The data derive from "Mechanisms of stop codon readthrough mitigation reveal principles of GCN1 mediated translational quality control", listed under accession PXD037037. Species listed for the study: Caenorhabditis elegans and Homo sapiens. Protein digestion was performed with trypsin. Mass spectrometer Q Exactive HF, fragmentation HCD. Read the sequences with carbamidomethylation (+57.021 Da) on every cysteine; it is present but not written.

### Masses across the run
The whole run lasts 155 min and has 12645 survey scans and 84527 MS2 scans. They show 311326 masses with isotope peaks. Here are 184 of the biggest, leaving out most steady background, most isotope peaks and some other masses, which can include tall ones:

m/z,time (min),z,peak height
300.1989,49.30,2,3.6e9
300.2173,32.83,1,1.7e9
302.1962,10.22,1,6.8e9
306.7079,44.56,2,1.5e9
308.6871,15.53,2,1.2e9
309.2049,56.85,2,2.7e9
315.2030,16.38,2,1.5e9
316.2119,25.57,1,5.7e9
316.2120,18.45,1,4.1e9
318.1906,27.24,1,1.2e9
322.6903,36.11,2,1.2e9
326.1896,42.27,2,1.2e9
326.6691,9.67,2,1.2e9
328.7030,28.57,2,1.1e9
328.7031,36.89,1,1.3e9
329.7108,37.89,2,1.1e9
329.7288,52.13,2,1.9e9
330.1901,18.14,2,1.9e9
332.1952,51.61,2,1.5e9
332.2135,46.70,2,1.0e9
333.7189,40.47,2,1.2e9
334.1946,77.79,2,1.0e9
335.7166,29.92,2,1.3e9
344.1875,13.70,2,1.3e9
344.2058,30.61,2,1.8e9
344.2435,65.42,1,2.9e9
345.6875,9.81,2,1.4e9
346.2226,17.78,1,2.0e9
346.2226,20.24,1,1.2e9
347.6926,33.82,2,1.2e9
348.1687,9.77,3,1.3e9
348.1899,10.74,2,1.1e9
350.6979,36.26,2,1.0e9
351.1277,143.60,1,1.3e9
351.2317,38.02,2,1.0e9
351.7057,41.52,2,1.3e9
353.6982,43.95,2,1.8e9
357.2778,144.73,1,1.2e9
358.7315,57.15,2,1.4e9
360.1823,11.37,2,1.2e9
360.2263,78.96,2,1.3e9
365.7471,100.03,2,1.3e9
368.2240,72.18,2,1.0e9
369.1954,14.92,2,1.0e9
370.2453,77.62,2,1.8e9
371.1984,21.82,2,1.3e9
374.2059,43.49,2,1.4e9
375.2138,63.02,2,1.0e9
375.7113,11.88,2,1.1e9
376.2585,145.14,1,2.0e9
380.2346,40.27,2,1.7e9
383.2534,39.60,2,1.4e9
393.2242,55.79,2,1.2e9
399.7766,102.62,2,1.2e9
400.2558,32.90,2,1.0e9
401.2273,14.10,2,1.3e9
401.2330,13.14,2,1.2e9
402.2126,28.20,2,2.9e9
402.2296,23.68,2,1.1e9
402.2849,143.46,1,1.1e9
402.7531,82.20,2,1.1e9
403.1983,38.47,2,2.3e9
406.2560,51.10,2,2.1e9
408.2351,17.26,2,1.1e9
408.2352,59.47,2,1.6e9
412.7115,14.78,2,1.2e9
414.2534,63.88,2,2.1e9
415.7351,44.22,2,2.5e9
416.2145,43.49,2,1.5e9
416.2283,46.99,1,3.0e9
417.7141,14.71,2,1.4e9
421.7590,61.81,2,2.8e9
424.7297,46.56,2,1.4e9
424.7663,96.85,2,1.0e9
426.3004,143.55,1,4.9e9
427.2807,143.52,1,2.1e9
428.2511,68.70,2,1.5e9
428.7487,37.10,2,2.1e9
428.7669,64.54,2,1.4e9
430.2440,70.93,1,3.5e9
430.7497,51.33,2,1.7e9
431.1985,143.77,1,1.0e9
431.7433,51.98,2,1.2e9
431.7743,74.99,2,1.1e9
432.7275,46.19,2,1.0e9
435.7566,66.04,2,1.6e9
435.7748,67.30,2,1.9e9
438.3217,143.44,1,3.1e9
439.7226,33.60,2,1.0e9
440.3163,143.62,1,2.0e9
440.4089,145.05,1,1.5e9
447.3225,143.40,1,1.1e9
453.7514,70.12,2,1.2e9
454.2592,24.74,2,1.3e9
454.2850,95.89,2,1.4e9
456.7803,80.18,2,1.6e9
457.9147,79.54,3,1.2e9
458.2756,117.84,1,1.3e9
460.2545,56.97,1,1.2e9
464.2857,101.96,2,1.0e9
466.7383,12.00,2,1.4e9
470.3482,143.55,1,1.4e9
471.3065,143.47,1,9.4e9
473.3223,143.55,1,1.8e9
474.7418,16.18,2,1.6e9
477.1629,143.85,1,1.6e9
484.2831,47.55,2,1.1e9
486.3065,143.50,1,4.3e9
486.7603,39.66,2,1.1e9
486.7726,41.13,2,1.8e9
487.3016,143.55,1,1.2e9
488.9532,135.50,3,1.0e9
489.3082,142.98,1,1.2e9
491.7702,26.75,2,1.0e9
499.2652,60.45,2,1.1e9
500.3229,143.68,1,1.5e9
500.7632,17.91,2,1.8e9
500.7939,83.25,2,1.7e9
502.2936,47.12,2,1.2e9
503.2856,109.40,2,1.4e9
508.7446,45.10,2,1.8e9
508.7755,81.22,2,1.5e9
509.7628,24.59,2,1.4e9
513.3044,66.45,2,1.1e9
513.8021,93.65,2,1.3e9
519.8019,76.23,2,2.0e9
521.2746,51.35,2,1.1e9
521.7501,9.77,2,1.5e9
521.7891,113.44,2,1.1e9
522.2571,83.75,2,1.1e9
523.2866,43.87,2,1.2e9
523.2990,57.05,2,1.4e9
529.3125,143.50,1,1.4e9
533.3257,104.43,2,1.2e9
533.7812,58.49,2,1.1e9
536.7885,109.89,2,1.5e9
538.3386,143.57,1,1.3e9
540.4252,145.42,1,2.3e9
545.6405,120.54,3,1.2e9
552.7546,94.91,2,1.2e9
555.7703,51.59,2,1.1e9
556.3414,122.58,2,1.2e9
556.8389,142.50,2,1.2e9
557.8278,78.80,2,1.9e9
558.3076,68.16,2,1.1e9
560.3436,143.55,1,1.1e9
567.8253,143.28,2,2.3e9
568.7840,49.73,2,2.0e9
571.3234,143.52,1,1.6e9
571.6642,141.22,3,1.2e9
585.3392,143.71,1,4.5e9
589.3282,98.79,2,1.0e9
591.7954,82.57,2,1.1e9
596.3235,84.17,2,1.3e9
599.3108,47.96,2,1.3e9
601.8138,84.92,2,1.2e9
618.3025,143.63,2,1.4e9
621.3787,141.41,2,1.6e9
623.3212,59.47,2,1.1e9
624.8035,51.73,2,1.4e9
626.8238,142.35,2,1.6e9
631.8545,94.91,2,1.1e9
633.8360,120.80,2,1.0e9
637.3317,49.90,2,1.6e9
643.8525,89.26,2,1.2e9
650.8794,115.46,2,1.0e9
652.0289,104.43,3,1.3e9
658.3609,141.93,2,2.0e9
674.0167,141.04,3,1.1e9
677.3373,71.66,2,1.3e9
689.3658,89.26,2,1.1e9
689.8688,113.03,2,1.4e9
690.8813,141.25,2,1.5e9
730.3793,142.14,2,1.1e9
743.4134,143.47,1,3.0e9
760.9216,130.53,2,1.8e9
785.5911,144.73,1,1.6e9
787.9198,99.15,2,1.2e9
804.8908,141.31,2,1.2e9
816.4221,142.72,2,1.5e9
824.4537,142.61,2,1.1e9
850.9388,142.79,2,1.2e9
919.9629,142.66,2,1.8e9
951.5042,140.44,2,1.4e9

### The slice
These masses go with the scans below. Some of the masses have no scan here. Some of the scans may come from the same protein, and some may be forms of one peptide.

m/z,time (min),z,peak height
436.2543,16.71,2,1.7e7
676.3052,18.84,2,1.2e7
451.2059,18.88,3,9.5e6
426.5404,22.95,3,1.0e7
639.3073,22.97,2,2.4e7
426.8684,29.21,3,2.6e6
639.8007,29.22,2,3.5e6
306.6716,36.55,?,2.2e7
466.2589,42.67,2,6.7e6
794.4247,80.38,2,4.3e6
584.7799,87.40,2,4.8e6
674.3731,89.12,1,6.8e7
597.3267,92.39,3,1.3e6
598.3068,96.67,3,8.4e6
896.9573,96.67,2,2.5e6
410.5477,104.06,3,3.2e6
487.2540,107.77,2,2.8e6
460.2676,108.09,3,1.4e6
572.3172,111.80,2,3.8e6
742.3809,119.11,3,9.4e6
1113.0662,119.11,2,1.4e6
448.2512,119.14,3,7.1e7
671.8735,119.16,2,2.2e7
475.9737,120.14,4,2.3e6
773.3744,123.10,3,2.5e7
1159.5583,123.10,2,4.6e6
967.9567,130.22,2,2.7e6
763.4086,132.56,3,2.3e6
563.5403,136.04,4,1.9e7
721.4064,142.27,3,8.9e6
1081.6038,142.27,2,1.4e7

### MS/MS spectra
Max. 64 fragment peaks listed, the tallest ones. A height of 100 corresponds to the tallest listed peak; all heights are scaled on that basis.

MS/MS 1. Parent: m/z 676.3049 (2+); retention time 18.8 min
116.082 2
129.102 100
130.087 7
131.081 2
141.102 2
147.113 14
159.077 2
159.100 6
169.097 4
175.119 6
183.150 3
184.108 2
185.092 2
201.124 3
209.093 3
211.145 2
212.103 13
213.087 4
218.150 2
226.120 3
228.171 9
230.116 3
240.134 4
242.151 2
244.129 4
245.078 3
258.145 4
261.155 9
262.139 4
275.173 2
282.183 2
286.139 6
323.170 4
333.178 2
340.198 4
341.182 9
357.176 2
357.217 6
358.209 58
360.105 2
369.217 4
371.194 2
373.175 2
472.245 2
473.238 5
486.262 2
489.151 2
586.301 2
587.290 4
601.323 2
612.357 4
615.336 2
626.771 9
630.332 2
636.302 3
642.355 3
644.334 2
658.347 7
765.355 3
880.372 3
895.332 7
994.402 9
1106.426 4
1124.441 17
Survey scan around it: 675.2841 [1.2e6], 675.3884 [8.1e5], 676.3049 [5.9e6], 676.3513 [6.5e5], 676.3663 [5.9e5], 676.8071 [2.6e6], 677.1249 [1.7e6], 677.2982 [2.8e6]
Explained peaks:
129.102: y1-18
130.087: y1-17
147.113: y1
184.108: internal PN-28
185.092: internal DP-28
211.145: b2-17
212.103: internal PN
213.087: internal DP
228.171: b2
240.134: internal KE-18
244.129: y2-17
245.078: internal ED
258.145: internal KE
261.155: y2
340.198: y3-18
341.182: y3-17
357.217: b3
358.209: y3
360.105: internal EDD
373.175: internal KED
472.245: b4
473.238: y4
489.151: internal EDDE
626.771: y10^2+
636.302: y5
765.355: y6
880.372: y7
994.402: b8
1106.426: y9-18
1124.441: y9
Suggested sequence: VKEDDEYDPNK, near certain
From: ERGIC-53-like protein (ile-1, G5EDE8)

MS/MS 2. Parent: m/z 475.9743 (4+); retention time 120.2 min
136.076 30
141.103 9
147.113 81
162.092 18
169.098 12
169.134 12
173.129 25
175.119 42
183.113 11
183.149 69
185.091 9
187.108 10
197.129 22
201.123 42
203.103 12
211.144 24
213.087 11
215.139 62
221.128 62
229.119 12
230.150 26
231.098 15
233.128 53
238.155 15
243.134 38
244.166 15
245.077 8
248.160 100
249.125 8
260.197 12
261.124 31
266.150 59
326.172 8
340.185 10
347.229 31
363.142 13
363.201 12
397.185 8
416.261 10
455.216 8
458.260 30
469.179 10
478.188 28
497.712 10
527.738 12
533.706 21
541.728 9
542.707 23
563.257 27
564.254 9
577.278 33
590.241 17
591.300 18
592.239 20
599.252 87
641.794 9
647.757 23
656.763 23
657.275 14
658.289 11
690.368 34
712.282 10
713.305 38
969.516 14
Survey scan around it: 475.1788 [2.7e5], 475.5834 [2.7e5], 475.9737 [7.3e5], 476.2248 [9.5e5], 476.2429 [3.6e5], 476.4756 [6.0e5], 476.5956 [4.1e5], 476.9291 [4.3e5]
Explained peaks: no ion series assigned
Suggested sequence: unassigned

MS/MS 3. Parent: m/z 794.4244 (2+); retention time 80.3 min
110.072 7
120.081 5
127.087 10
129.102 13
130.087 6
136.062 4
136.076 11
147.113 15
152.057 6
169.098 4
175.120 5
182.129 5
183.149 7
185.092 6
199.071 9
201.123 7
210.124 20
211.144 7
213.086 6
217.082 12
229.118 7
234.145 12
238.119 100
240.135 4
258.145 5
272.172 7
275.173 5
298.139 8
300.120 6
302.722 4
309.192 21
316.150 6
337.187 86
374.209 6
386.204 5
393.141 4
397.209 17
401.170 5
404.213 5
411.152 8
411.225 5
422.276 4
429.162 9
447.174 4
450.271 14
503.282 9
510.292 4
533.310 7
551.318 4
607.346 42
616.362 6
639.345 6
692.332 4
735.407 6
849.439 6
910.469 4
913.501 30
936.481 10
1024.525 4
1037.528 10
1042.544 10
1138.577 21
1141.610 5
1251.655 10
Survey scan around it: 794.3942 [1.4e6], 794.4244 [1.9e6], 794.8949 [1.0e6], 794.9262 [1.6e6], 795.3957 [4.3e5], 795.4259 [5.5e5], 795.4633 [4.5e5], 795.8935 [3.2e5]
Explained peaks: no ion series assigned
Suggested sequence: unidentified
Several fragments fit a peptide of similar m/z: ETSEVEPAEIVEQK (2+, m/z 794.39): y1 147.113, y2 275.173, y3 404.213, b4 447.174, y4 503.282, y5 616.362, y8 913.501, y9 1042.544, y10 1141.610

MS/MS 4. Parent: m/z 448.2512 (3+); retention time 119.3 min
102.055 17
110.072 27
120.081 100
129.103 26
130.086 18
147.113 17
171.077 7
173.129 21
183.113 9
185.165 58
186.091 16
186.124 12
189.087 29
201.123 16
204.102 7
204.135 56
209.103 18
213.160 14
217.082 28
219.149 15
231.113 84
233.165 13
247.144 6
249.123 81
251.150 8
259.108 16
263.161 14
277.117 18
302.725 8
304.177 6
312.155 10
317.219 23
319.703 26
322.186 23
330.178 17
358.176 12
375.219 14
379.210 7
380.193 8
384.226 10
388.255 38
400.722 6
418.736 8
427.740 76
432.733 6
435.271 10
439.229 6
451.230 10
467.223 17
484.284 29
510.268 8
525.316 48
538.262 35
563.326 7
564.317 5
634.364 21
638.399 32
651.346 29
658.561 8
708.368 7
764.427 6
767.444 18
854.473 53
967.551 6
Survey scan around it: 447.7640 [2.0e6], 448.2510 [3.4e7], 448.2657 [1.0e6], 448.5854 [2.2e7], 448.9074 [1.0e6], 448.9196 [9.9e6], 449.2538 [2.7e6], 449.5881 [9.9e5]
Explained peaks:
102.055: a1
110.072: imm H
120.081: imm F
129.103: y1-18
130.086: y1-17
147.113: y1
173.129: internal LS-28
183.113: internal LS-18
185.165: internal VL-28
186.124: y2-18
189.087: internal SE-28
201.123: internal LS
204.135: y2
209.103: internal HA
213.160: internal VL
217.082: internal SE
219.149: internal FV-28
247.144: internal FV
249.123: a2
251.150: internal LH
259.108: b2-18
263.161: y5^2+
277.117: b2
317.219: y3
319.703: y6^2+
322.186: internal LHA
358.176: b3-18
375.219: y7-18^2+
379.210: internal HAIG
380.193: internal ELH
384.226: y7^2+
388.255: y4
418.736: y8-18^2+
427.740: y8^2+
435.271: internal LHAI
451.230: internal ELHA
467.223: internal SELH
484.284: y9^2+
525.316: y5
638.399: y6
767.444: y7
854.473: y8
967.551: y9
Suggested sequence: EFVLSELHAIGK, near certain
From: Long-chain-fatty-acid--CoA ligase (acs-5, Q9XWD1)

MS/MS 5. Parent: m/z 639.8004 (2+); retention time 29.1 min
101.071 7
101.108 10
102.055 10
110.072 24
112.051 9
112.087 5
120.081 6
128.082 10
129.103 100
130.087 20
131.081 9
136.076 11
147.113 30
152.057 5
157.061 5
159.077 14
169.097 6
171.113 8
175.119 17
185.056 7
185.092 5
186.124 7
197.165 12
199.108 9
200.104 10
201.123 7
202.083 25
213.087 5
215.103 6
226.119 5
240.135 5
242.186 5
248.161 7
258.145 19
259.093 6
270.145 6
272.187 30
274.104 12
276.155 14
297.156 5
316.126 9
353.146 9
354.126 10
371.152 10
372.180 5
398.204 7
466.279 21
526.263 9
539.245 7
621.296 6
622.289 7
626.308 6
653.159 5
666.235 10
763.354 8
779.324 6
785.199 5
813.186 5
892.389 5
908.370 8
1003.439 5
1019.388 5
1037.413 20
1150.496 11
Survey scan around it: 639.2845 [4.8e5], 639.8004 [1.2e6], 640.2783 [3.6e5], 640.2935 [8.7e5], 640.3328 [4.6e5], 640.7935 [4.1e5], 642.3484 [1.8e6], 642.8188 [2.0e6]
Explained peaks:
101.108: a1
102.055: imm E
129.103: y1-18
130.087: y1-17
147.113: y1
242.186: b2
258.145: y2-18
276.155: y2
666.235: y5
779.324: y6
908.370: y7
1003.439: b8
1037.413: y8
1150.496: y9
Suggested sequence: KIEEICN(+0.98)DEK, very likely
From: Long-chain-fatty-acid--CoA ligase (acs-5, Q9XWD1)

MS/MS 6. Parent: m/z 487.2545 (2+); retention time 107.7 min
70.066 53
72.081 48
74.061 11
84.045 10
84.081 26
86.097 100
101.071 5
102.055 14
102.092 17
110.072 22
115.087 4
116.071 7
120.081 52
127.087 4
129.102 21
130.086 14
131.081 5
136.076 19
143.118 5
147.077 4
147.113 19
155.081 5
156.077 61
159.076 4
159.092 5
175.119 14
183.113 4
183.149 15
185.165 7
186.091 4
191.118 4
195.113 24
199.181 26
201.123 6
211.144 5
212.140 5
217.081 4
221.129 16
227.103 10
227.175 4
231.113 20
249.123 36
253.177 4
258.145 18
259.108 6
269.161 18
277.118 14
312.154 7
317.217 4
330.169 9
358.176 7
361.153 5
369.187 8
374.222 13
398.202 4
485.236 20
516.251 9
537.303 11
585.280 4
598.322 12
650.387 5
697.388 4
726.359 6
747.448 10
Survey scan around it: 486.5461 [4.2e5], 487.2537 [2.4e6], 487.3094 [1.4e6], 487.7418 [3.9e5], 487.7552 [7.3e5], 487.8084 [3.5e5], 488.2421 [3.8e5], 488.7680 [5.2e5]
Compared with scan 4, the neutral mass is about 369.24 Da lighter. The peaks in common include that scan's b2. Shifted by that mass: scan 4's y5 to 156.077 (y1 here), y6 to 269.161 (y2 here), y7 to 398.202 (y3 here), y8 to 485.236 (y4 here), y9 to 598.322 (y5 here).
Explained peaks:
72.081: imm V
84.045: imm E-18
86.097: imm L/I
102.055: a1
110.072: imm H
120.081: imm F
156.077: y1
183.113: internal LS-18
201.123: internal LS
217.081: internal SE
249.123: a2
259.108: b2-18
269.161: y2
277.118: b2
312.154: internal LSE-18
330.169: internal LSE
358.176: b3-18
398.202: y3
485.236: y4
598.322: y5
697.388: y6
Suggested sequence: EFVLSELH, near certain
From: Long-chain-fatty-acid--CoA ligase (acs-5, Q9XWD1)

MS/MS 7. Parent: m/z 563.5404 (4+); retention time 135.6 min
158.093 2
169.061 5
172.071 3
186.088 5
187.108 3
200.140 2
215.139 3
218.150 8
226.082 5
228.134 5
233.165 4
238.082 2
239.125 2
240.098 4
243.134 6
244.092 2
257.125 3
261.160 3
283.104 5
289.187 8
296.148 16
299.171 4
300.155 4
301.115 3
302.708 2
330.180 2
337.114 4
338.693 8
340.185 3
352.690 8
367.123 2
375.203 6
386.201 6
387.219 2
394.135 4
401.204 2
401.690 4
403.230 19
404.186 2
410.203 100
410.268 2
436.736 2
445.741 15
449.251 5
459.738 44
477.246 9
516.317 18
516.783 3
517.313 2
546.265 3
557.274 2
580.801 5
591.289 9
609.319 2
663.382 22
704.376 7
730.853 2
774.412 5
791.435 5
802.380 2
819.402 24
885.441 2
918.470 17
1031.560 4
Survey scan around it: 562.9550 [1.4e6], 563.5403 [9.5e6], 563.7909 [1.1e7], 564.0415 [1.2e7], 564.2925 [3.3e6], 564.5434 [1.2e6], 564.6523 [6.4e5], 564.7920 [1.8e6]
Explained peaks:
158.093: internal NA-28
172.071: internal GN
186.088: internal NA
200.140: y2-18
215.139: internal IE-28
218.150: y2
226.082: internal NE-18
228.134: internal NI
233.165: internal FI-28
243.134: internal IE
244.092: internal NE
257.125: internal NAA
261.160: internal FI
283.104: internal EGN-18
289.187: y3
299.171: internal INA
300.155: internal LEG
301.115: internal EGN
375.203: internal FIN
386.201: y4-17
401.690: b7-17^2+
403.230: y4
410.203: b7^2+
459.738: b8^2+
516.317: y5
580.801: b10^2+
663.382: y6
730.853: b13^2+
774.412: y7-17
791.435: y7
802.380: b7-17
819.402: b7
918.470: b8
1031.560: b9
Suggested sequence: (+26.02)-LGEHNIEVLEGNEQFINAAK, toss-up
From: Serine protease 1 (PRSS1, P07477, Homo sapiens) (or a close relative), if the peptide is right

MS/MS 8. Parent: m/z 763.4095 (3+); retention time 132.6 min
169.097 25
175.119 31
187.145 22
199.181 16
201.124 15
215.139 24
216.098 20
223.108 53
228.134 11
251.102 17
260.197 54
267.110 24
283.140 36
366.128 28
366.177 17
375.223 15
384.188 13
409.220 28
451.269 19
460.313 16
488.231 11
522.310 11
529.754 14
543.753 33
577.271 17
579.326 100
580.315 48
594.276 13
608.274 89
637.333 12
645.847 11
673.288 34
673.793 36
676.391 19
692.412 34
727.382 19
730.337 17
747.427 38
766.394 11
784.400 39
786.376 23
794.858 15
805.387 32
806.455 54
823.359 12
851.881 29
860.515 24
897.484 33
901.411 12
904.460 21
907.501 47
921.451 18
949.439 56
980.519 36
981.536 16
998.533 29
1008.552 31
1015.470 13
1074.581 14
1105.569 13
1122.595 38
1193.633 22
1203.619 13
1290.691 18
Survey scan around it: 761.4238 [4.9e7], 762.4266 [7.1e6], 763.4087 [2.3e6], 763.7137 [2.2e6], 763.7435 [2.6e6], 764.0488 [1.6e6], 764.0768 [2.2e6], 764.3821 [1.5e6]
Explained peaks:
169.097: internal PA
175.119: y1
187.145: a2
215.139: b2
216.098: internal NT
228.134: internal NI
267.110: internal HE
283.140: internal PAN
366.177: internal VHE
384.188: internal TPAN
409.220: y3
451.269: b4
522.310: y4
579.326: y5
580.315: b5
637.333: y12-17^2+
645.847: y12^2+
692.412: y6
727.382: b6
766.394: b7-18
784.400: b7
806.455: y7
897.484: b8
907.501: y8
980.519: b9-18
998.533: b9
1008.552: y9
1105.569: y10-17
1122.595: y10
1193.633: y11
1290.691: y12
Suggested sequence: TLVHEFGLTPANTTNIGIYAR, near certain
From: Long-chain-fatty-acid--CoA ligase (acs-5, Q9XWD1)

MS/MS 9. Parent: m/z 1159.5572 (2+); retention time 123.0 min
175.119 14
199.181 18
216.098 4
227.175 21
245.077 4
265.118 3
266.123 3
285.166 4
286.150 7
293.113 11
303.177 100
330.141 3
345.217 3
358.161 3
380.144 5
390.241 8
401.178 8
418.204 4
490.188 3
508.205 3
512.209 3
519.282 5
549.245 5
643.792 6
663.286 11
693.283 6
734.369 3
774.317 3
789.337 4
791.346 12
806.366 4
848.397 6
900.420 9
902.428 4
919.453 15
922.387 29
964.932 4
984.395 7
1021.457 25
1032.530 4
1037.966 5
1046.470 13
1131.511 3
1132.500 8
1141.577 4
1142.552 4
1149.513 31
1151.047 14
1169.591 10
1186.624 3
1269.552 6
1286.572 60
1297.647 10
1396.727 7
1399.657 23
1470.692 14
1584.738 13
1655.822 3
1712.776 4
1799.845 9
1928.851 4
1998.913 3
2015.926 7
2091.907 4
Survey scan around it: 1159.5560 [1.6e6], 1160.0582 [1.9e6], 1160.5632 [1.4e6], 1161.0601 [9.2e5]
Explained peaks:
175.119: y1
199.181: a2
216.098: internal SQ
227.175: b2
265.118: internal YE-28
266.123: internal HQ
285.166: y2-18
286.150: y2-17
293.113: internal YE
303.177: y2
330.141: internal SQN
380.144: internal YES
390.241: b3
401.178: y3-17
418.204: y3
508.205: internal YESQ
519.282: b4
549.245: y4
643.792: y10^2+
663.286: y5
734.369: b6
774.317: y6-17
791.346: y6
848.397: y14-17^2+
900.420: y15^2+
902.428: b8-17
919.453: b8
922.387: y7
964.932: y16^2+
1021.457: y8
1032.530: b9
1037.966: y17-17^2+
1046.470: y17^2+
1131.511: y9-18
1132.500: y9-17
1149.513: y9
1151.047: p-17^2+
1169.591: b10
1269.552: y10-17
1286.572: y10
1297.647: b11
1396.727: b12
1399.657: y11
1470.692: y12
1584.738: y13
1655.822: b14
1712.776: y14
1799.845: y15
1928.851: y16
1998.913: b17-17
2015.926: b17
2091.907: y17
Suggested sequence: LIYESQNAIHQVMQNMDQR, near certain
From: ERGIC-53-like protein (ile-1, G5EDE8)

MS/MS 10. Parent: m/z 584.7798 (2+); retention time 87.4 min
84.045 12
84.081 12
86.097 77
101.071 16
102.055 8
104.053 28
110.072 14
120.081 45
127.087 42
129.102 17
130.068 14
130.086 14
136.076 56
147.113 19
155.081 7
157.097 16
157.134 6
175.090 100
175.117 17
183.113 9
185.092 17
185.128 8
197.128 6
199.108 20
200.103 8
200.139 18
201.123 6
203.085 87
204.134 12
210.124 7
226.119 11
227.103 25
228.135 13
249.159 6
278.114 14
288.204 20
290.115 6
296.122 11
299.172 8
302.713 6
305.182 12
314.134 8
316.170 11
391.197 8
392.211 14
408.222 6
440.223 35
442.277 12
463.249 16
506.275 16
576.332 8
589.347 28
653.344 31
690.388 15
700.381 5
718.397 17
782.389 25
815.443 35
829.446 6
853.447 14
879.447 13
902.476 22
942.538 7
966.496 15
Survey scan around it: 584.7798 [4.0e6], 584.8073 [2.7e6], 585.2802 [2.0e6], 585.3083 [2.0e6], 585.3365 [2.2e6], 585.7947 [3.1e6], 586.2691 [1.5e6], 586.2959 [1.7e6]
Explained peaks:
84.045: imm E-18
86.097: imm L/I
102.055: imm E
104.053: imm M
120.081: imm F
157.097: internal SP-28
175.090: a2
175.117: y1
185.092: internal SP
199.108: internal PE-28
203.085: b2
227.103: internal PE
288.204: y2
290.115: b3
296.122: internal SPE-18
314.134: internal SPE
408.222: y7-64^2+
440.223: y7^2+
442.277: y4-64
506.275: y4
589.347: y5-64
653.344: y5
782.389: y6
815.443: y7-64
879.447: y7
902.476: y8-64
Suggested sequence: AMSPEFAM(+15.99)LR, near certain
From: Membrane magnesium transporter (emc-5, E1B6R8)
Further peaks fit a co-eluting peptide: MALYNIASTGK (2+, m/z 584.81): y1 147.113, y2 204.134, y3 305.182, b3 316.170, y4 392.211, y5 463.249, y6 576.332, y8 853.447

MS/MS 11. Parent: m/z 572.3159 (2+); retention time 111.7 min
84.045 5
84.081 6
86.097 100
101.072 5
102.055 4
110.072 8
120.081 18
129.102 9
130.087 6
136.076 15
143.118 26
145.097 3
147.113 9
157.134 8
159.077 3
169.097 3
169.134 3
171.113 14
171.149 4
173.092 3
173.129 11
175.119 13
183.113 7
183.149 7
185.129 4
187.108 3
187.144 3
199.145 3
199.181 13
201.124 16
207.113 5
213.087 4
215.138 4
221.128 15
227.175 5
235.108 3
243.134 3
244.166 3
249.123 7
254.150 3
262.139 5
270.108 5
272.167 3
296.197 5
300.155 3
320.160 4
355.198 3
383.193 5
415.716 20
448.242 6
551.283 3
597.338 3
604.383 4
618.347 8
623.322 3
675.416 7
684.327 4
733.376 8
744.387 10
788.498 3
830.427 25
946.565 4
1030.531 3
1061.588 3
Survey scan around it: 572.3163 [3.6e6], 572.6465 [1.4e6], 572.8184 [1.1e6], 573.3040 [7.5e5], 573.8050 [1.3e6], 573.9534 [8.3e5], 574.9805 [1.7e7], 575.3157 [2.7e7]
Explained peaks:
84.081: imm K-17
86.097: imm L/I
129.102: y1-18
130.087: y1-17
143.118: internal GL-28
147.113: y1
169.097: internal SV-18
171.113: internal GL
173.129: a2
183.113: b2-18
187.108: internal SV
201.124: b2
213.087: internal PN(+0.98)
262.139: y2
270.108: internal PN(+0.98)G
296.197: b3-18
383.193: internal LPN(+0.98)G
415.716: y8^2+
448.242: y4
618.347: y6
733.376: y7
830.427: y8
Suggested sequence: LSLPN(+0.98)GLSVDK, near certain
From: Long-chain-fatty-acid--CoA ligase (acs-5, Q9XWD1)

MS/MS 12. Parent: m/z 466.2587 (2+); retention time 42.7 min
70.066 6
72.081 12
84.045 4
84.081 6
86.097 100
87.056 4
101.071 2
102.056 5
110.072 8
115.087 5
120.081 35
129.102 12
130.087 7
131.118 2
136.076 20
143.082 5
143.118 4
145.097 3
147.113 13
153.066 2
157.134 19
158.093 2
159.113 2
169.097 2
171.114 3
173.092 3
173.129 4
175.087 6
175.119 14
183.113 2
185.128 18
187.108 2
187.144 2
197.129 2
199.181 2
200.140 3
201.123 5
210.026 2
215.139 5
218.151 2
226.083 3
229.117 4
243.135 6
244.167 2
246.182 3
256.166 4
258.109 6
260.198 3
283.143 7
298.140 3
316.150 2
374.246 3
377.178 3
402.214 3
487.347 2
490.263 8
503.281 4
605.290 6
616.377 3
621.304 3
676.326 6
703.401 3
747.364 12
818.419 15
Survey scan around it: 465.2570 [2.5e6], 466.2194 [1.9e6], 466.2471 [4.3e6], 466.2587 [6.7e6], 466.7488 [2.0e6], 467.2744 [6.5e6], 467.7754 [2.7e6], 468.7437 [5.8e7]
Explained peaks:
72.081: imm V
84.045: imm E-18
84.081: imm K-17
86.097: imm L/I
101.071: imm Q
102.056: imm E
129.102: y1-18
130.087: y1-17
147.113: y1
201.123: a2
229.117: b2
246.182: y2
298.140: b3-18
316.150: b3
374.246: y3
503.281: y4
616.377: y5
703.401: y6
818.419: y7
Suggested sequence: LN(+0.98)SIEQVK, near certain
From: Long-chain-fatty-acid--CoA ligase (acs-5, Q9XWD1)

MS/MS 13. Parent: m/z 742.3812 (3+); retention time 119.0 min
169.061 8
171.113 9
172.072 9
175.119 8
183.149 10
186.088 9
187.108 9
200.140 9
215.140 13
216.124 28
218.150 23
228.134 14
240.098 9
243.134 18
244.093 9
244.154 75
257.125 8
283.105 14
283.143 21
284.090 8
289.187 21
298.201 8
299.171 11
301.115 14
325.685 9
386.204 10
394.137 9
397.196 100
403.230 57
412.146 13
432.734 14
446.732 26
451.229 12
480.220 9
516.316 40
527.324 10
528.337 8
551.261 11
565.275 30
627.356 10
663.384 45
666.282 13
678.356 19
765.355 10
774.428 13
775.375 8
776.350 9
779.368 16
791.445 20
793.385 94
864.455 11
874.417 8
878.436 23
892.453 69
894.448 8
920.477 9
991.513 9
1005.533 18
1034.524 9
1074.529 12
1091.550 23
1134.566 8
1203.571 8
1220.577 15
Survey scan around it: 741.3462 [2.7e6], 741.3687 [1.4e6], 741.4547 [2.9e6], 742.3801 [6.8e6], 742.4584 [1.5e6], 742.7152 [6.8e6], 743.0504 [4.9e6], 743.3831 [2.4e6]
Explained peaks:
171.113: b2
172.072: internal GN
186.088: internal NA
200.140: y2-18
215.140: internal IE-28
218.150: y2
228.134: internal NI
243.134: internal IE
244.093: internal NE
257.125: internal NAA
283.105: internal EGN-18
289.187: y3
299.171: internal INA
301.115: internal EGN
386.204: y4-17
397.196: b7^2+
403.230: y4
446.732: b8^2+
516.316: y5
551.261: b5
663.384: y6
774.428: y7-17
775.375: b7-18
776.350: b7-17
791.445: y7
793.385: b7
864.455: a8
892.453: b8
920.477: y8
1005.533: b9
1034.524: y9
1074.529: y10-17
1091.550: y10
1134.566: b10
1203.571: y11-17
1220.577: y11
Suggested sequence: LGEHNIEVLEGNEQFINAAK, near certain
From: Serine protease 1 (PRSS1, P07477, Homo sapiens) (or a close relative)

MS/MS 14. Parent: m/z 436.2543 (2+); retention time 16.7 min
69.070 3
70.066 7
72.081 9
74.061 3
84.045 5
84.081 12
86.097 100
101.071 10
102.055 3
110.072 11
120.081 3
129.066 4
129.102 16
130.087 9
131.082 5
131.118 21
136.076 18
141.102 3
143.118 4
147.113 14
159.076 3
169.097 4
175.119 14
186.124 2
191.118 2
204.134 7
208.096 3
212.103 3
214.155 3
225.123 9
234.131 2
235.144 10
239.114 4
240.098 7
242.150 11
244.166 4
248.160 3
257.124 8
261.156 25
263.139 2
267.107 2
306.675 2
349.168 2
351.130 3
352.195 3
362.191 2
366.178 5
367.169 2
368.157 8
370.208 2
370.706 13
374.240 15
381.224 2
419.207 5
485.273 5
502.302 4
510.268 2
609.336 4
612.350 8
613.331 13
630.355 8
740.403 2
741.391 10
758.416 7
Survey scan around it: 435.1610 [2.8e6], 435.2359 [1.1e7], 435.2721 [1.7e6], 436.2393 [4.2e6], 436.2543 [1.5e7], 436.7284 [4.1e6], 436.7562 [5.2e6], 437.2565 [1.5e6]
Explained peaks:
84.045: imm Q-17
84.081: imm K-17
86.097: imm L/I
101.071: imm Q
129.102: y1-18
130.087: y1-17
147.113: y1
186.124: y2-18
204.134: y2
214.155: a2
225.123: b2-17
242.150: b2
257.124: internal QQ
261.156: y3
352.195: b3-18
370.208: b3
374.240: y4
485.273: y5-17
502.302: y5
613.331: y6-17
630.355: y6
741.391: y7-17
758.416: y7
Suggested sequence: IQQQIGGK, near certain
From: Long-chain-fatty-acid--CoA ligase (acs-5, Q9XWD1)

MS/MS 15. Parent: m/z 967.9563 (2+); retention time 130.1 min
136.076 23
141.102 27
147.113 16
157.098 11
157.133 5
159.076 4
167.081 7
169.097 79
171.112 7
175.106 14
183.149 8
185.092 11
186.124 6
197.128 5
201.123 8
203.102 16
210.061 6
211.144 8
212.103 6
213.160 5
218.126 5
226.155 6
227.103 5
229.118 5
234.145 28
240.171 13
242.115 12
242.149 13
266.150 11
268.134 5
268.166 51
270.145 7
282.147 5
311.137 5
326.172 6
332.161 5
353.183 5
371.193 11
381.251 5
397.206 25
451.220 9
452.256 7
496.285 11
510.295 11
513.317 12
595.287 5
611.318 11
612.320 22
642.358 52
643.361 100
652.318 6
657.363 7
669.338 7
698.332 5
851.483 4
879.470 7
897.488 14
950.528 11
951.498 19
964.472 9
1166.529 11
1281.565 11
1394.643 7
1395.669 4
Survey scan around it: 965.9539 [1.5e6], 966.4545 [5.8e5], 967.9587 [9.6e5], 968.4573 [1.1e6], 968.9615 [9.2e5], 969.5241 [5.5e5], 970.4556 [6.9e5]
Explained peaks: no ion series assigned
Suggested sequence: none found

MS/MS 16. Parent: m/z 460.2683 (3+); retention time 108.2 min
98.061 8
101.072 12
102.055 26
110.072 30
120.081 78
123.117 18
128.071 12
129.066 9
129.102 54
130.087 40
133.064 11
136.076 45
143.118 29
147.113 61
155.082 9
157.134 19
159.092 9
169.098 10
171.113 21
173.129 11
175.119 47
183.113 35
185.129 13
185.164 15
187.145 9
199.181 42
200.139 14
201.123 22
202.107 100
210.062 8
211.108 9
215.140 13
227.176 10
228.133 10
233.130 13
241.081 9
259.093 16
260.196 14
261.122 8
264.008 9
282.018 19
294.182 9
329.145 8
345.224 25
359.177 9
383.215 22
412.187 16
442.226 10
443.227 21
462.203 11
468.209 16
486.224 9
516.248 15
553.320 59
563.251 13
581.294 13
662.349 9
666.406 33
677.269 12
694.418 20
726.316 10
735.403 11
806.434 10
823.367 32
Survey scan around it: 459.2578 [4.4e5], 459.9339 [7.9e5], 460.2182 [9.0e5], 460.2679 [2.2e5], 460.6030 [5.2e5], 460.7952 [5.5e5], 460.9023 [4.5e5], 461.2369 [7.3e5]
Explained peaks: no ion series assigned
Suggested sequence: none found

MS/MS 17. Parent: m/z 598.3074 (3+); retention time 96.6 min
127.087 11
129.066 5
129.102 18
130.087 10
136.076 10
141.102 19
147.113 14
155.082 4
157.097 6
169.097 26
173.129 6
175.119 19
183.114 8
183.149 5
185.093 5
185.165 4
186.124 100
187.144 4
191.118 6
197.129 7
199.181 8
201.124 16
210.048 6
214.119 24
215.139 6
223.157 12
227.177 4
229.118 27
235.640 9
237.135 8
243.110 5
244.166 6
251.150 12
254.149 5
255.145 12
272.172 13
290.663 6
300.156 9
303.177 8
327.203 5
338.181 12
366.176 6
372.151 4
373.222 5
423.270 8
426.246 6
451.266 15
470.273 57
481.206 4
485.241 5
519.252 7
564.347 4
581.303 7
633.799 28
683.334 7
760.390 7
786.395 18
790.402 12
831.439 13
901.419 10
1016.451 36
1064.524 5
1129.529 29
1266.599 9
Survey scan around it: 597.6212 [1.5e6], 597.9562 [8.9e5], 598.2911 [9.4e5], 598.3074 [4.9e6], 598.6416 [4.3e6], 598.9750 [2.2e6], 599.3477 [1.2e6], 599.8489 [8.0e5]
Explained peaks:
173.129: internal TV-28
175.119: y1
183.114: internal TV-18
186.124: a2
187.144: internal LT-28
197.129: internal LT-18
201.124: internal TV
214.119: b2
215.139: internal LT
223.157: internal HI-28
229.118: internal ID
235.640: y4^2+
237.135: internal VH
251.150: internal HI
255.145: y2-17
272.172: y2
290.663: y5-18^2+
327.203: b3
338.181: internal TVH
366.176: internal HID
373.222: y3
451.266: internal LTVH
470.273: y4
481.206: internal HIDD
581.303: y5-17
633.799: y11^2+
683.334: y12^2+
786.395: y7
790.402: y14^2+
901.419: y8
1016.451: y9
1129.529: y10
1266.599: y11
Suggested sequence: NVLTVHIDDGMQPTPR, near certain
From: ERGIC-53-like protein (ile-1, G5EDE8)

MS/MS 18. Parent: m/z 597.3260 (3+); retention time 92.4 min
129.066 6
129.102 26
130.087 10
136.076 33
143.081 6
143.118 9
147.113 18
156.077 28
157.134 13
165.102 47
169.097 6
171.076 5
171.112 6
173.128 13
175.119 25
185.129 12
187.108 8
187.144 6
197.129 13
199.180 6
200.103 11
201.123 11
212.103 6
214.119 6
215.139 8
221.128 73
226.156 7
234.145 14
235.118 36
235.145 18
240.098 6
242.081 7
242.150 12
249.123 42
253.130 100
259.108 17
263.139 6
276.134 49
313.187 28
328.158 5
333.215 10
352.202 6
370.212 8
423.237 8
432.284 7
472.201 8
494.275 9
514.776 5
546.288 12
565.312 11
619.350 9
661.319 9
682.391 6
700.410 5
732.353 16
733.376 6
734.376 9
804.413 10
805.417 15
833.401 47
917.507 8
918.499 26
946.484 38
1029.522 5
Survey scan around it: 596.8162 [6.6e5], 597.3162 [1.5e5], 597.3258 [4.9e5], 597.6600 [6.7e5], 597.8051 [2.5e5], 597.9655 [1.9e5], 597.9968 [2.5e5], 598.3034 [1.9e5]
Explained peaks:
156.077: y1
157.134: a2
185.129: b2
214.119: internal AAA
235.118: y2-18
242.150: internal VAA
253.130: y2
313.187: b3
352.202: y3
370.212: internal QIQ
423.237: y4
494.275: y5
546.288: y12-17^2+
565.312: y6
682.391: b6
Suggested sequence: LAQIQQAQTSGVAAAVPH, near certain
From: ERGIC-53-like protein (ile-1, G5EDE8)

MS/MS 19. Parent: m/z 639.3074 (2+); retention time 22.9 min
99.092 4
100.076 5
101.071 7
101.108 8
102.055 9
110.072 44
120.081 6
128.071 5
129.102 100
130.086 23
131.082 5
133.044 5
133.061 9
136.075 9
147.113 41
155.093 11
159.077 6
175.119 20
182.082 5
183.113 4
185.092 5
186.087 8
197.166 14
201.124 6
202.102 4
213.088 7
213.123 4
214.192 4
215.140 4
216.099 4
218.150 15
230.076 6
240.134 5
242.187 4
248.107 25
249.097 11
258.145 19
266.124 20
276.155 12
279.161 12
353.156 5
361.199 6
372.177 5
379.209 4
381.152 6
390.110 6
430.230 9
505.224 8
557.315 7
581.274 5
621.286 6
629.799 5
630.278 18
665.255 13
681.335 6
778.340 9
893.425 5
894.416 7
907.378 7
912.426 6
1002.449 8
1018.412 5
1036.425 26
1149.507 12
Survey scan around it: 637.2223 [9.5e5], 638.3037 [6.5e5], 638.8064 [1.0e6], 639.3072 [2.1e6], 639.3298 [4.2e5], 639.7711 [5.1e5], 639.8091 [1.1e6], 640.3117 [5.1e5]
Relative to scan 5, this peptide measures about 0.99 Da lighter. Shared peaks include scan 5's b2, y1 and y2. Moved by the same mass: that scan's b8 to 1002.449, y5 to 665.255, y6 to 778.340, y7 to 907.378, y8 to 1036.425.
Explained peaks:
101.108: a1
102.055: imm E
129.102: y1-18
130.086: y1-17
133.044: imm C(cam)
147.113: y1
214.192: a2
242.187: b2
258.145: y2-18
276.155: y2
372.177: internal IEE
390.110: internal CND
505.224: y4
665.255: y5
778.340: y6
907.378: y7
1002.449: b8
1018.412: y8-18
1036.425: y8
1149.507: y9
Suggested sequence: KIEEICNDEK, near certain
From: Long-chain-fatty-acid--CoA ligase (acs-5, Q9XWD1)

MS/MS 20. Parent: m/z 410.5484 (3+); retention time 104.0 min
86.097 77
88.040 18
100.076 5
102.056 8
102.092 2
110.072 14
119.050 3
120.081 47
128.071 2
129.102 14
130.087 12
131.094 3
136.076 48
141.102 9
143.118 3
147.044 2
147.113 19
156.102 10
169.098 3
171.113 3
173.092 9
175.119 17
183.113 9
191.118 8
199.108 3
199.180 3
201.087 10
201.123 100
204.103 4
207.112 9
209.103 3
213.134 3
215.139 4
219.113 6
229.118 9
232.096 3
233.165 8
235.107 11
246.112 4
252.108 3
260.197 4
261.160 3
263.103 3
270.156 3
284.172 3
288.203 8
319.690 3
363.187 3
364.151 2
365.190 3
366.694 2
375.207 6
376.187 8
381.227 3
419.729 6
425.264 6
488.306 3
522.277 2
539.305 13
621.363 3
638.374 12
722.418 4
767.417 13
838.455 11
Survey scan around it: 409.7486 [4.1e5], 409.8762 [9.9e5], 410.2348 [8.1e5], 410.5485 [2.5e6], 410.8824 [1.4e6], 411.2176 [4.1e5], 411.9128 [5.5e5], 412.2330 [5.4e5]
Explained peaks:
86.097: imm L/I
88.040: a1
102.056: imm E
110.072: imm H
120.081: imm F
175.119: y1
201.123: a2
207.112: internal FS-28
213.134: y3^2+
229.118: b2
233.165: internal IF-28
235.107: internal FS
252.108: internal NH
261.160: internal IF
270.156: y4^2+
288.203: y2
319.690: y5^2+
364.151: internal FSE
365.190: internal NHI
375.207: y6-18^2+
376.187: b3
425.264: y3
522.277: y4-17
539.305: y4
638.374: y5
767.417: y6
Suggested sequence: DIFSEVNHIR, near certain
From: Nematode cuticle collagen N-terminal domain-containing protein (col-96, Q86MP2)

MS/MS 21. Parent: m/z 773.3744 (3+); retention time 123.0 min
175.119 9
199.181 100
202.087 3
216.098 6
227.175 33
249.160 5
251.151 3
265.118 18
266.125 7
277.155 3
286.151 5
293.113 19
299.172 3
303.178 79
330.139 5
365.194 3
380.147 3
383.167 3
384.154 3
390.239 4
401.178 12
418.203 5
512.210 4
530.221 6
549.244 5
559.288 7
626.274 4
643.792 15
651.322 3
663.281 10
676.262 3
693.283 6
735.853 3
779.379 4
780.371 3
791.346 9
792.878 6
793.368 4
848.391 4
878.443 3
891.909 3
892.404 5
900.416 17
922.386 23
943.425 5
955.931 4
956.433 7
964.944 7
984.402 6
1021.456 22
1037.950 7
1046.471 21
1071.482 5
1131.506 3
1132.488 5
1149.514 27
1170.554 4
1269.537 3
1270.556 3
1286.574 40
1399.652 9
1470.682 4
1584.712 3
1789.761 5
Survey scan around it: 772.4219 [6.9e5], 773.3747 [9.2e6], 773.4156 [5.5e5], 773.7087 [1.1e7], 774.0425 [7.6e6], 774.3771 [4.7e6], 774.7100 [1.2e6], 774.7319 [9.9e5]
Same neutral mass as scan 9, in a different charge state and at about the same time. Shared peaks include scan 9's y9, y10, y10^2+, y11, y12, y15^2+, y16^2+ and y17^2+.
Explained peaks:
175.119: y1
199.181: a2
216.098: internal SQ
227.175: b2
249.160: internal IY-28
251.151: internal IH
265.118: internal YE-28
266.125: internal HQ
277.155: internal IY
286.151: y2-17
293.113: internal YE
299.172: internal NAI
303.178: y2
330.139: internal SQN
365.194: internal HQV
380.147: internal YES
390.239: b3
401.178: y3-17
418.203: y3
549.244: y4
643.792: y10^2+
735.853: y12^2+
791.346: y6
792.878: y13^2+
848.391: y14-17^2+
891.909: y15-17^2+
892.404: y15-17^2+ M+1
900.416: y15^2+
922.386: y7
955.931: y16-18^2+
956.433: y16-17^2+
964.944: y16^2+
1021.456: y8
1037.950: y17-17^2+
1046.471: y17^2+
1131.506: y9-18
1132.488: y9-17
1149.514: y9
1269.537: y10-17
1286.574: y10
1399.652: y11
1470.682: y12
Suggested sequence: LIYESQNAIHQVMQNMDQR, near certain
From: ERGIC-53-like protein (ile-1, G5EDE8)

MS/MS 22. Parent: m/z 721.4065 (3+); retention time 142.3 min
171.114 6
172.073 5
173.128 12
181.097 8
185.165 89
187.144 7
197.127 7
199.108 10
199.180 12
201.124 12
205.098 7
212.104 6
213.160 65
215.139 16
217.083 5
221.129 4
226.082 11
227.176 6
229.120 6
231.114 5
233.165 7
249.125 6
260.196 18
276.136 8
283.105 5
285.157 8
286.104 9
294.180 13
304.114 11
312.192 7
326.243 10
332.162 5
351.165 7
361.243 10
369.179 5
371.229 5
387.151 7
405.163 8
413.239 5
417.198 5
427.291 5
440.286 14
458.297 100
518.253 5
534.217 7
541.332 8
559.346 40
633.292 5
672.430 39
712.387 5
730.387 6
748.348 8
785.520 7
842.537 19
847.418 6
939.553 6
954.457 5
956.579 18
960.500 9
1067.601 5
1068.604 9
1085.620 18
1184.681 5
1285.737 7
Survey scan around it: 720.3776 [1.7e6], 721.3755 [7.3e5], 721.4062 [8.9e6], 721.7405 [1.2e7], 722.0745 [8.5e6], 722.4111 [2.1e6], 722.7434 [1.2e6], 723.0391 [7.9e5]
Explained peaks:
171.114: internal GL
172.073: internal NG
173.128: internal TV-28
181.097: internal TP-18
185.165: a2
187.144: internal LT-28
197.127: internal LT-18
199.108: internal TP
199.180: internal IL-28
201.124: internal TV
213.160: b2
215.139: internal LT
217.083: internal DT
221.129: internal TF-28
227.176: internal IL
229.120: internal VE
231.114: internal TF-18
249.125: internal TF
260.196: y2
285.157: internal NGL
286.104: internal TSD-18
294.180: internal LTP-18
304.114: internal TSD
312.192: internal LTP
326.243: b3
361.243: y3
405.163: internal TSDT
413.239: internal LTPT
417.198: internal LTSD
427.291: b4
440.286: y4-18
458.297: y4
541.332: y5-18
559.346: y5
672.430: y6
712.387: b7-18
785.520: y7
842.537: y8
939.553: y9-17
956.579: y9
960.500: b9-18
1067.601: y10-18
1068.604: y10-17
1085.620: y10
1184.681: y11
1285.737: y12
Suggested sequence: VILTSDTFTVENGLLTPTLK, near certain
From: Long-chain-fatty-acid--CoA ligase (acs-5, Q9XWD1)

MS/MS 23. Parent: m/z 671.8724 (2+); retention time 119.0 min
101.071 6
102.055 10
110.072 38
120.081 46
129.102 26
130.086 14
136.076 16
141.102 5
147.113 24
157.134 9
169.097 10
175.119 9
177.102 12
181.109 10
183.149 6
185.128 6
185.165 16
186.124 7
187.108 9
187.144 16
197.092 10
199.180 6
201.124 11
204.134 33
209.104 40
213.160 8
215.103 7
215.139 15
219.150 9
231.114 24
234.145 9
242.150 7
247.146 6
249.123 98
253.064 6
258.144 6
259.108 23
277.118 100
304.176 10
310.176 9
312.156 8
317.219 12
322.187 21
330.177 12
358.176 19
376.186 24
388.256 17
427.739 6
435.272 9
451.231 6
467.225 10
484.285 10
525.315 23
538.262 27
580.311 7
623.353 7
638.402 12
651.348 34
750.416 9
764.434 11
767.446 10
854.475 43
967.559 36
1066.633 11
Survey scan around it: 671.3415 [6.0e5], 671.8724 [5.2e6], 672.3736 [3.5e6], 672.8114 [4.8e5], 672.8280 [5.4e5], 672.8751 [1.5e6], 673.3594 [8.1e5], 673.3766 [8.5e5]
Same neutral mass as scan 4, in a different charge state and at about the same time. The peaks in common include scan 4's y4, y5, y6, y7, y8, y8^2+, y9 and y9^2+.
Explained peaks:
102.055: a1
110.072: imm H
120.081: imm F
129.102: y1-18
130.086: y1-17
147.113: y1
157.134: internal AI-28
181.109: internal HA-28
185.128: internal AI
185.165: internal VL-28
186.124: y2-18
187.108: y2-17
201.124: internal LS
204.134: y2
209.104: internal HA
213.160: internal VL
219.150: internal FV-28
242.150: internal AIG
247.146: internal FV
249.123: a2
259.108: b2-18
277.118: b2
317.219: y3
322.187: internal LHA
358.176: b3-18
376.186: b3
388.256: y4
427.739: y8^2+
435.272: internal LHAI
451.231: internal ELHA
467.225: internal SELH
484.285: y9^2+
525.315: y5
638.402: y6
750.416: y7-17
767.446: y7
854.475: y8
967.559: y9
1066.633: y10
Suggested sequence: EFVLSELHAIGK, near certain
From: Long-chain-fatty-acid--CoA ligase (acs-5, Q9XWD1)

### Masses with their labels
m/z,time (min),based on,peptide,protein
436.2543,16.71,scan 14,IQQQIGGK,acs-5
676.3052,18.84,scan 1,VKEDDEYDPNK,ile-1
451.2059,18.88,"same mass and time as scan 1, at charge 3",VKEDDEYDPNK,ile-1
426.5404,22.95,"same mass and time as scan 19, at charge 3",KIEEICNDEK,acs-5
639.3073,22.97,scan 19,KIEEICNDEK,acs-5
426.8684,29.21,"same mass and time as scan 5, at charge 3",KIEEICN(+0.98)DEK,acs-5
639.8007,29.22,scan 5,KIEEICN(+0.98)DEK,acs-5
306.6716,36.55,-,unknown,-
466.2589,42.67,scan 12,LN(+0.98)SIEQVK,acs-5
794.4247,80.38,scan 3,unknown,-
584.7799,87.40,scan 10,AMSPEFAM(+15.99)LR,emc-5
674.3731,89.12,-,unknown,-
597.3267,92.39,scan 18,LAQIQQAQTSGVAAAVPH,ile-1
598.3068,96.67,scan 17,NVLTVHIDDGMQPTPR,ile-1
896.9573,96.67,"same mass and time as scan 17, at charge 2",NVLTVHIDDGMQPTPR,ile-1
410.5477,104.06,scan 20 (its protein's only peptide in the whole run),DIFSEVNHIR,col-96 (rests on one peptide)
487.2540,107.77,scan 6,EFVLSELH,acs-5
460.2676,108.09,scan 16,unknown,-
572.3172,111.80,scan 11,LSLPN(+0.98)GLSVDK,acs-5
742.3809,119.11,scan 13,LGEHNIEVLEGNEQFINAAK,PRSS1 (or a close relative)
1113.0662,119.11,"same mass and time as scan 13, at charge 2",LGEHNIEVLEGNEQFINAAK,PRSS1 (or a close relative)
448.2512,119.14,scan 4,EFVLSELHAIGK,acs-5
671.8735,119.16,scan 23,EFVLSELHAIGK,acs-5
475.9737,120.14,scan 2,unknown,-
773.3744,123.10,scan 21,LIYESQNAIHQVMQNMDQR,ile-1
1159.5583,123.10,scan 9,LIYESQNAIHQVMQNMDQR,ile-1
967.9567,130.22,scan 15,unknown,-
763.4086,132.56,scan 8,TLVHEFGLTPANTTNIGIYAR,acs-5
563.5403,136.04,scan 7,(+26.02)-LGEHNIEVLEGNEQFINAAK (only a guess),"PRSS1 (or a close relative), if the peptide is right"
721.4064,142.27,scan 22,VILTSDTFTVENGLLTPTLK,acs-5
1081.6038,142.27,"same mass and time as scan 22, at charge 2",VILTSDTFTVENGLLTPTLK,acs-5

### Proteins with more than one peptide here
- Scans 1, 9, 17, 18 and 21: 4 peptides of ERGIC-53-like protein (ile-1, G5EDE8). These scans cover residues 193-208, 297-307 and 319-355 of its 492 residues.
- Scans 4, 5, 6, 8, 11, 12, 14, 19, 22 and 23: 8 peptides of Long-chain-fatty-acid--CoA ligase (acs-5, Q9XWD1). These scans cover residues 30-40, 120-140, 407-414, 608-617, 620-631, 635-642 and 644-663 of its 687 residues.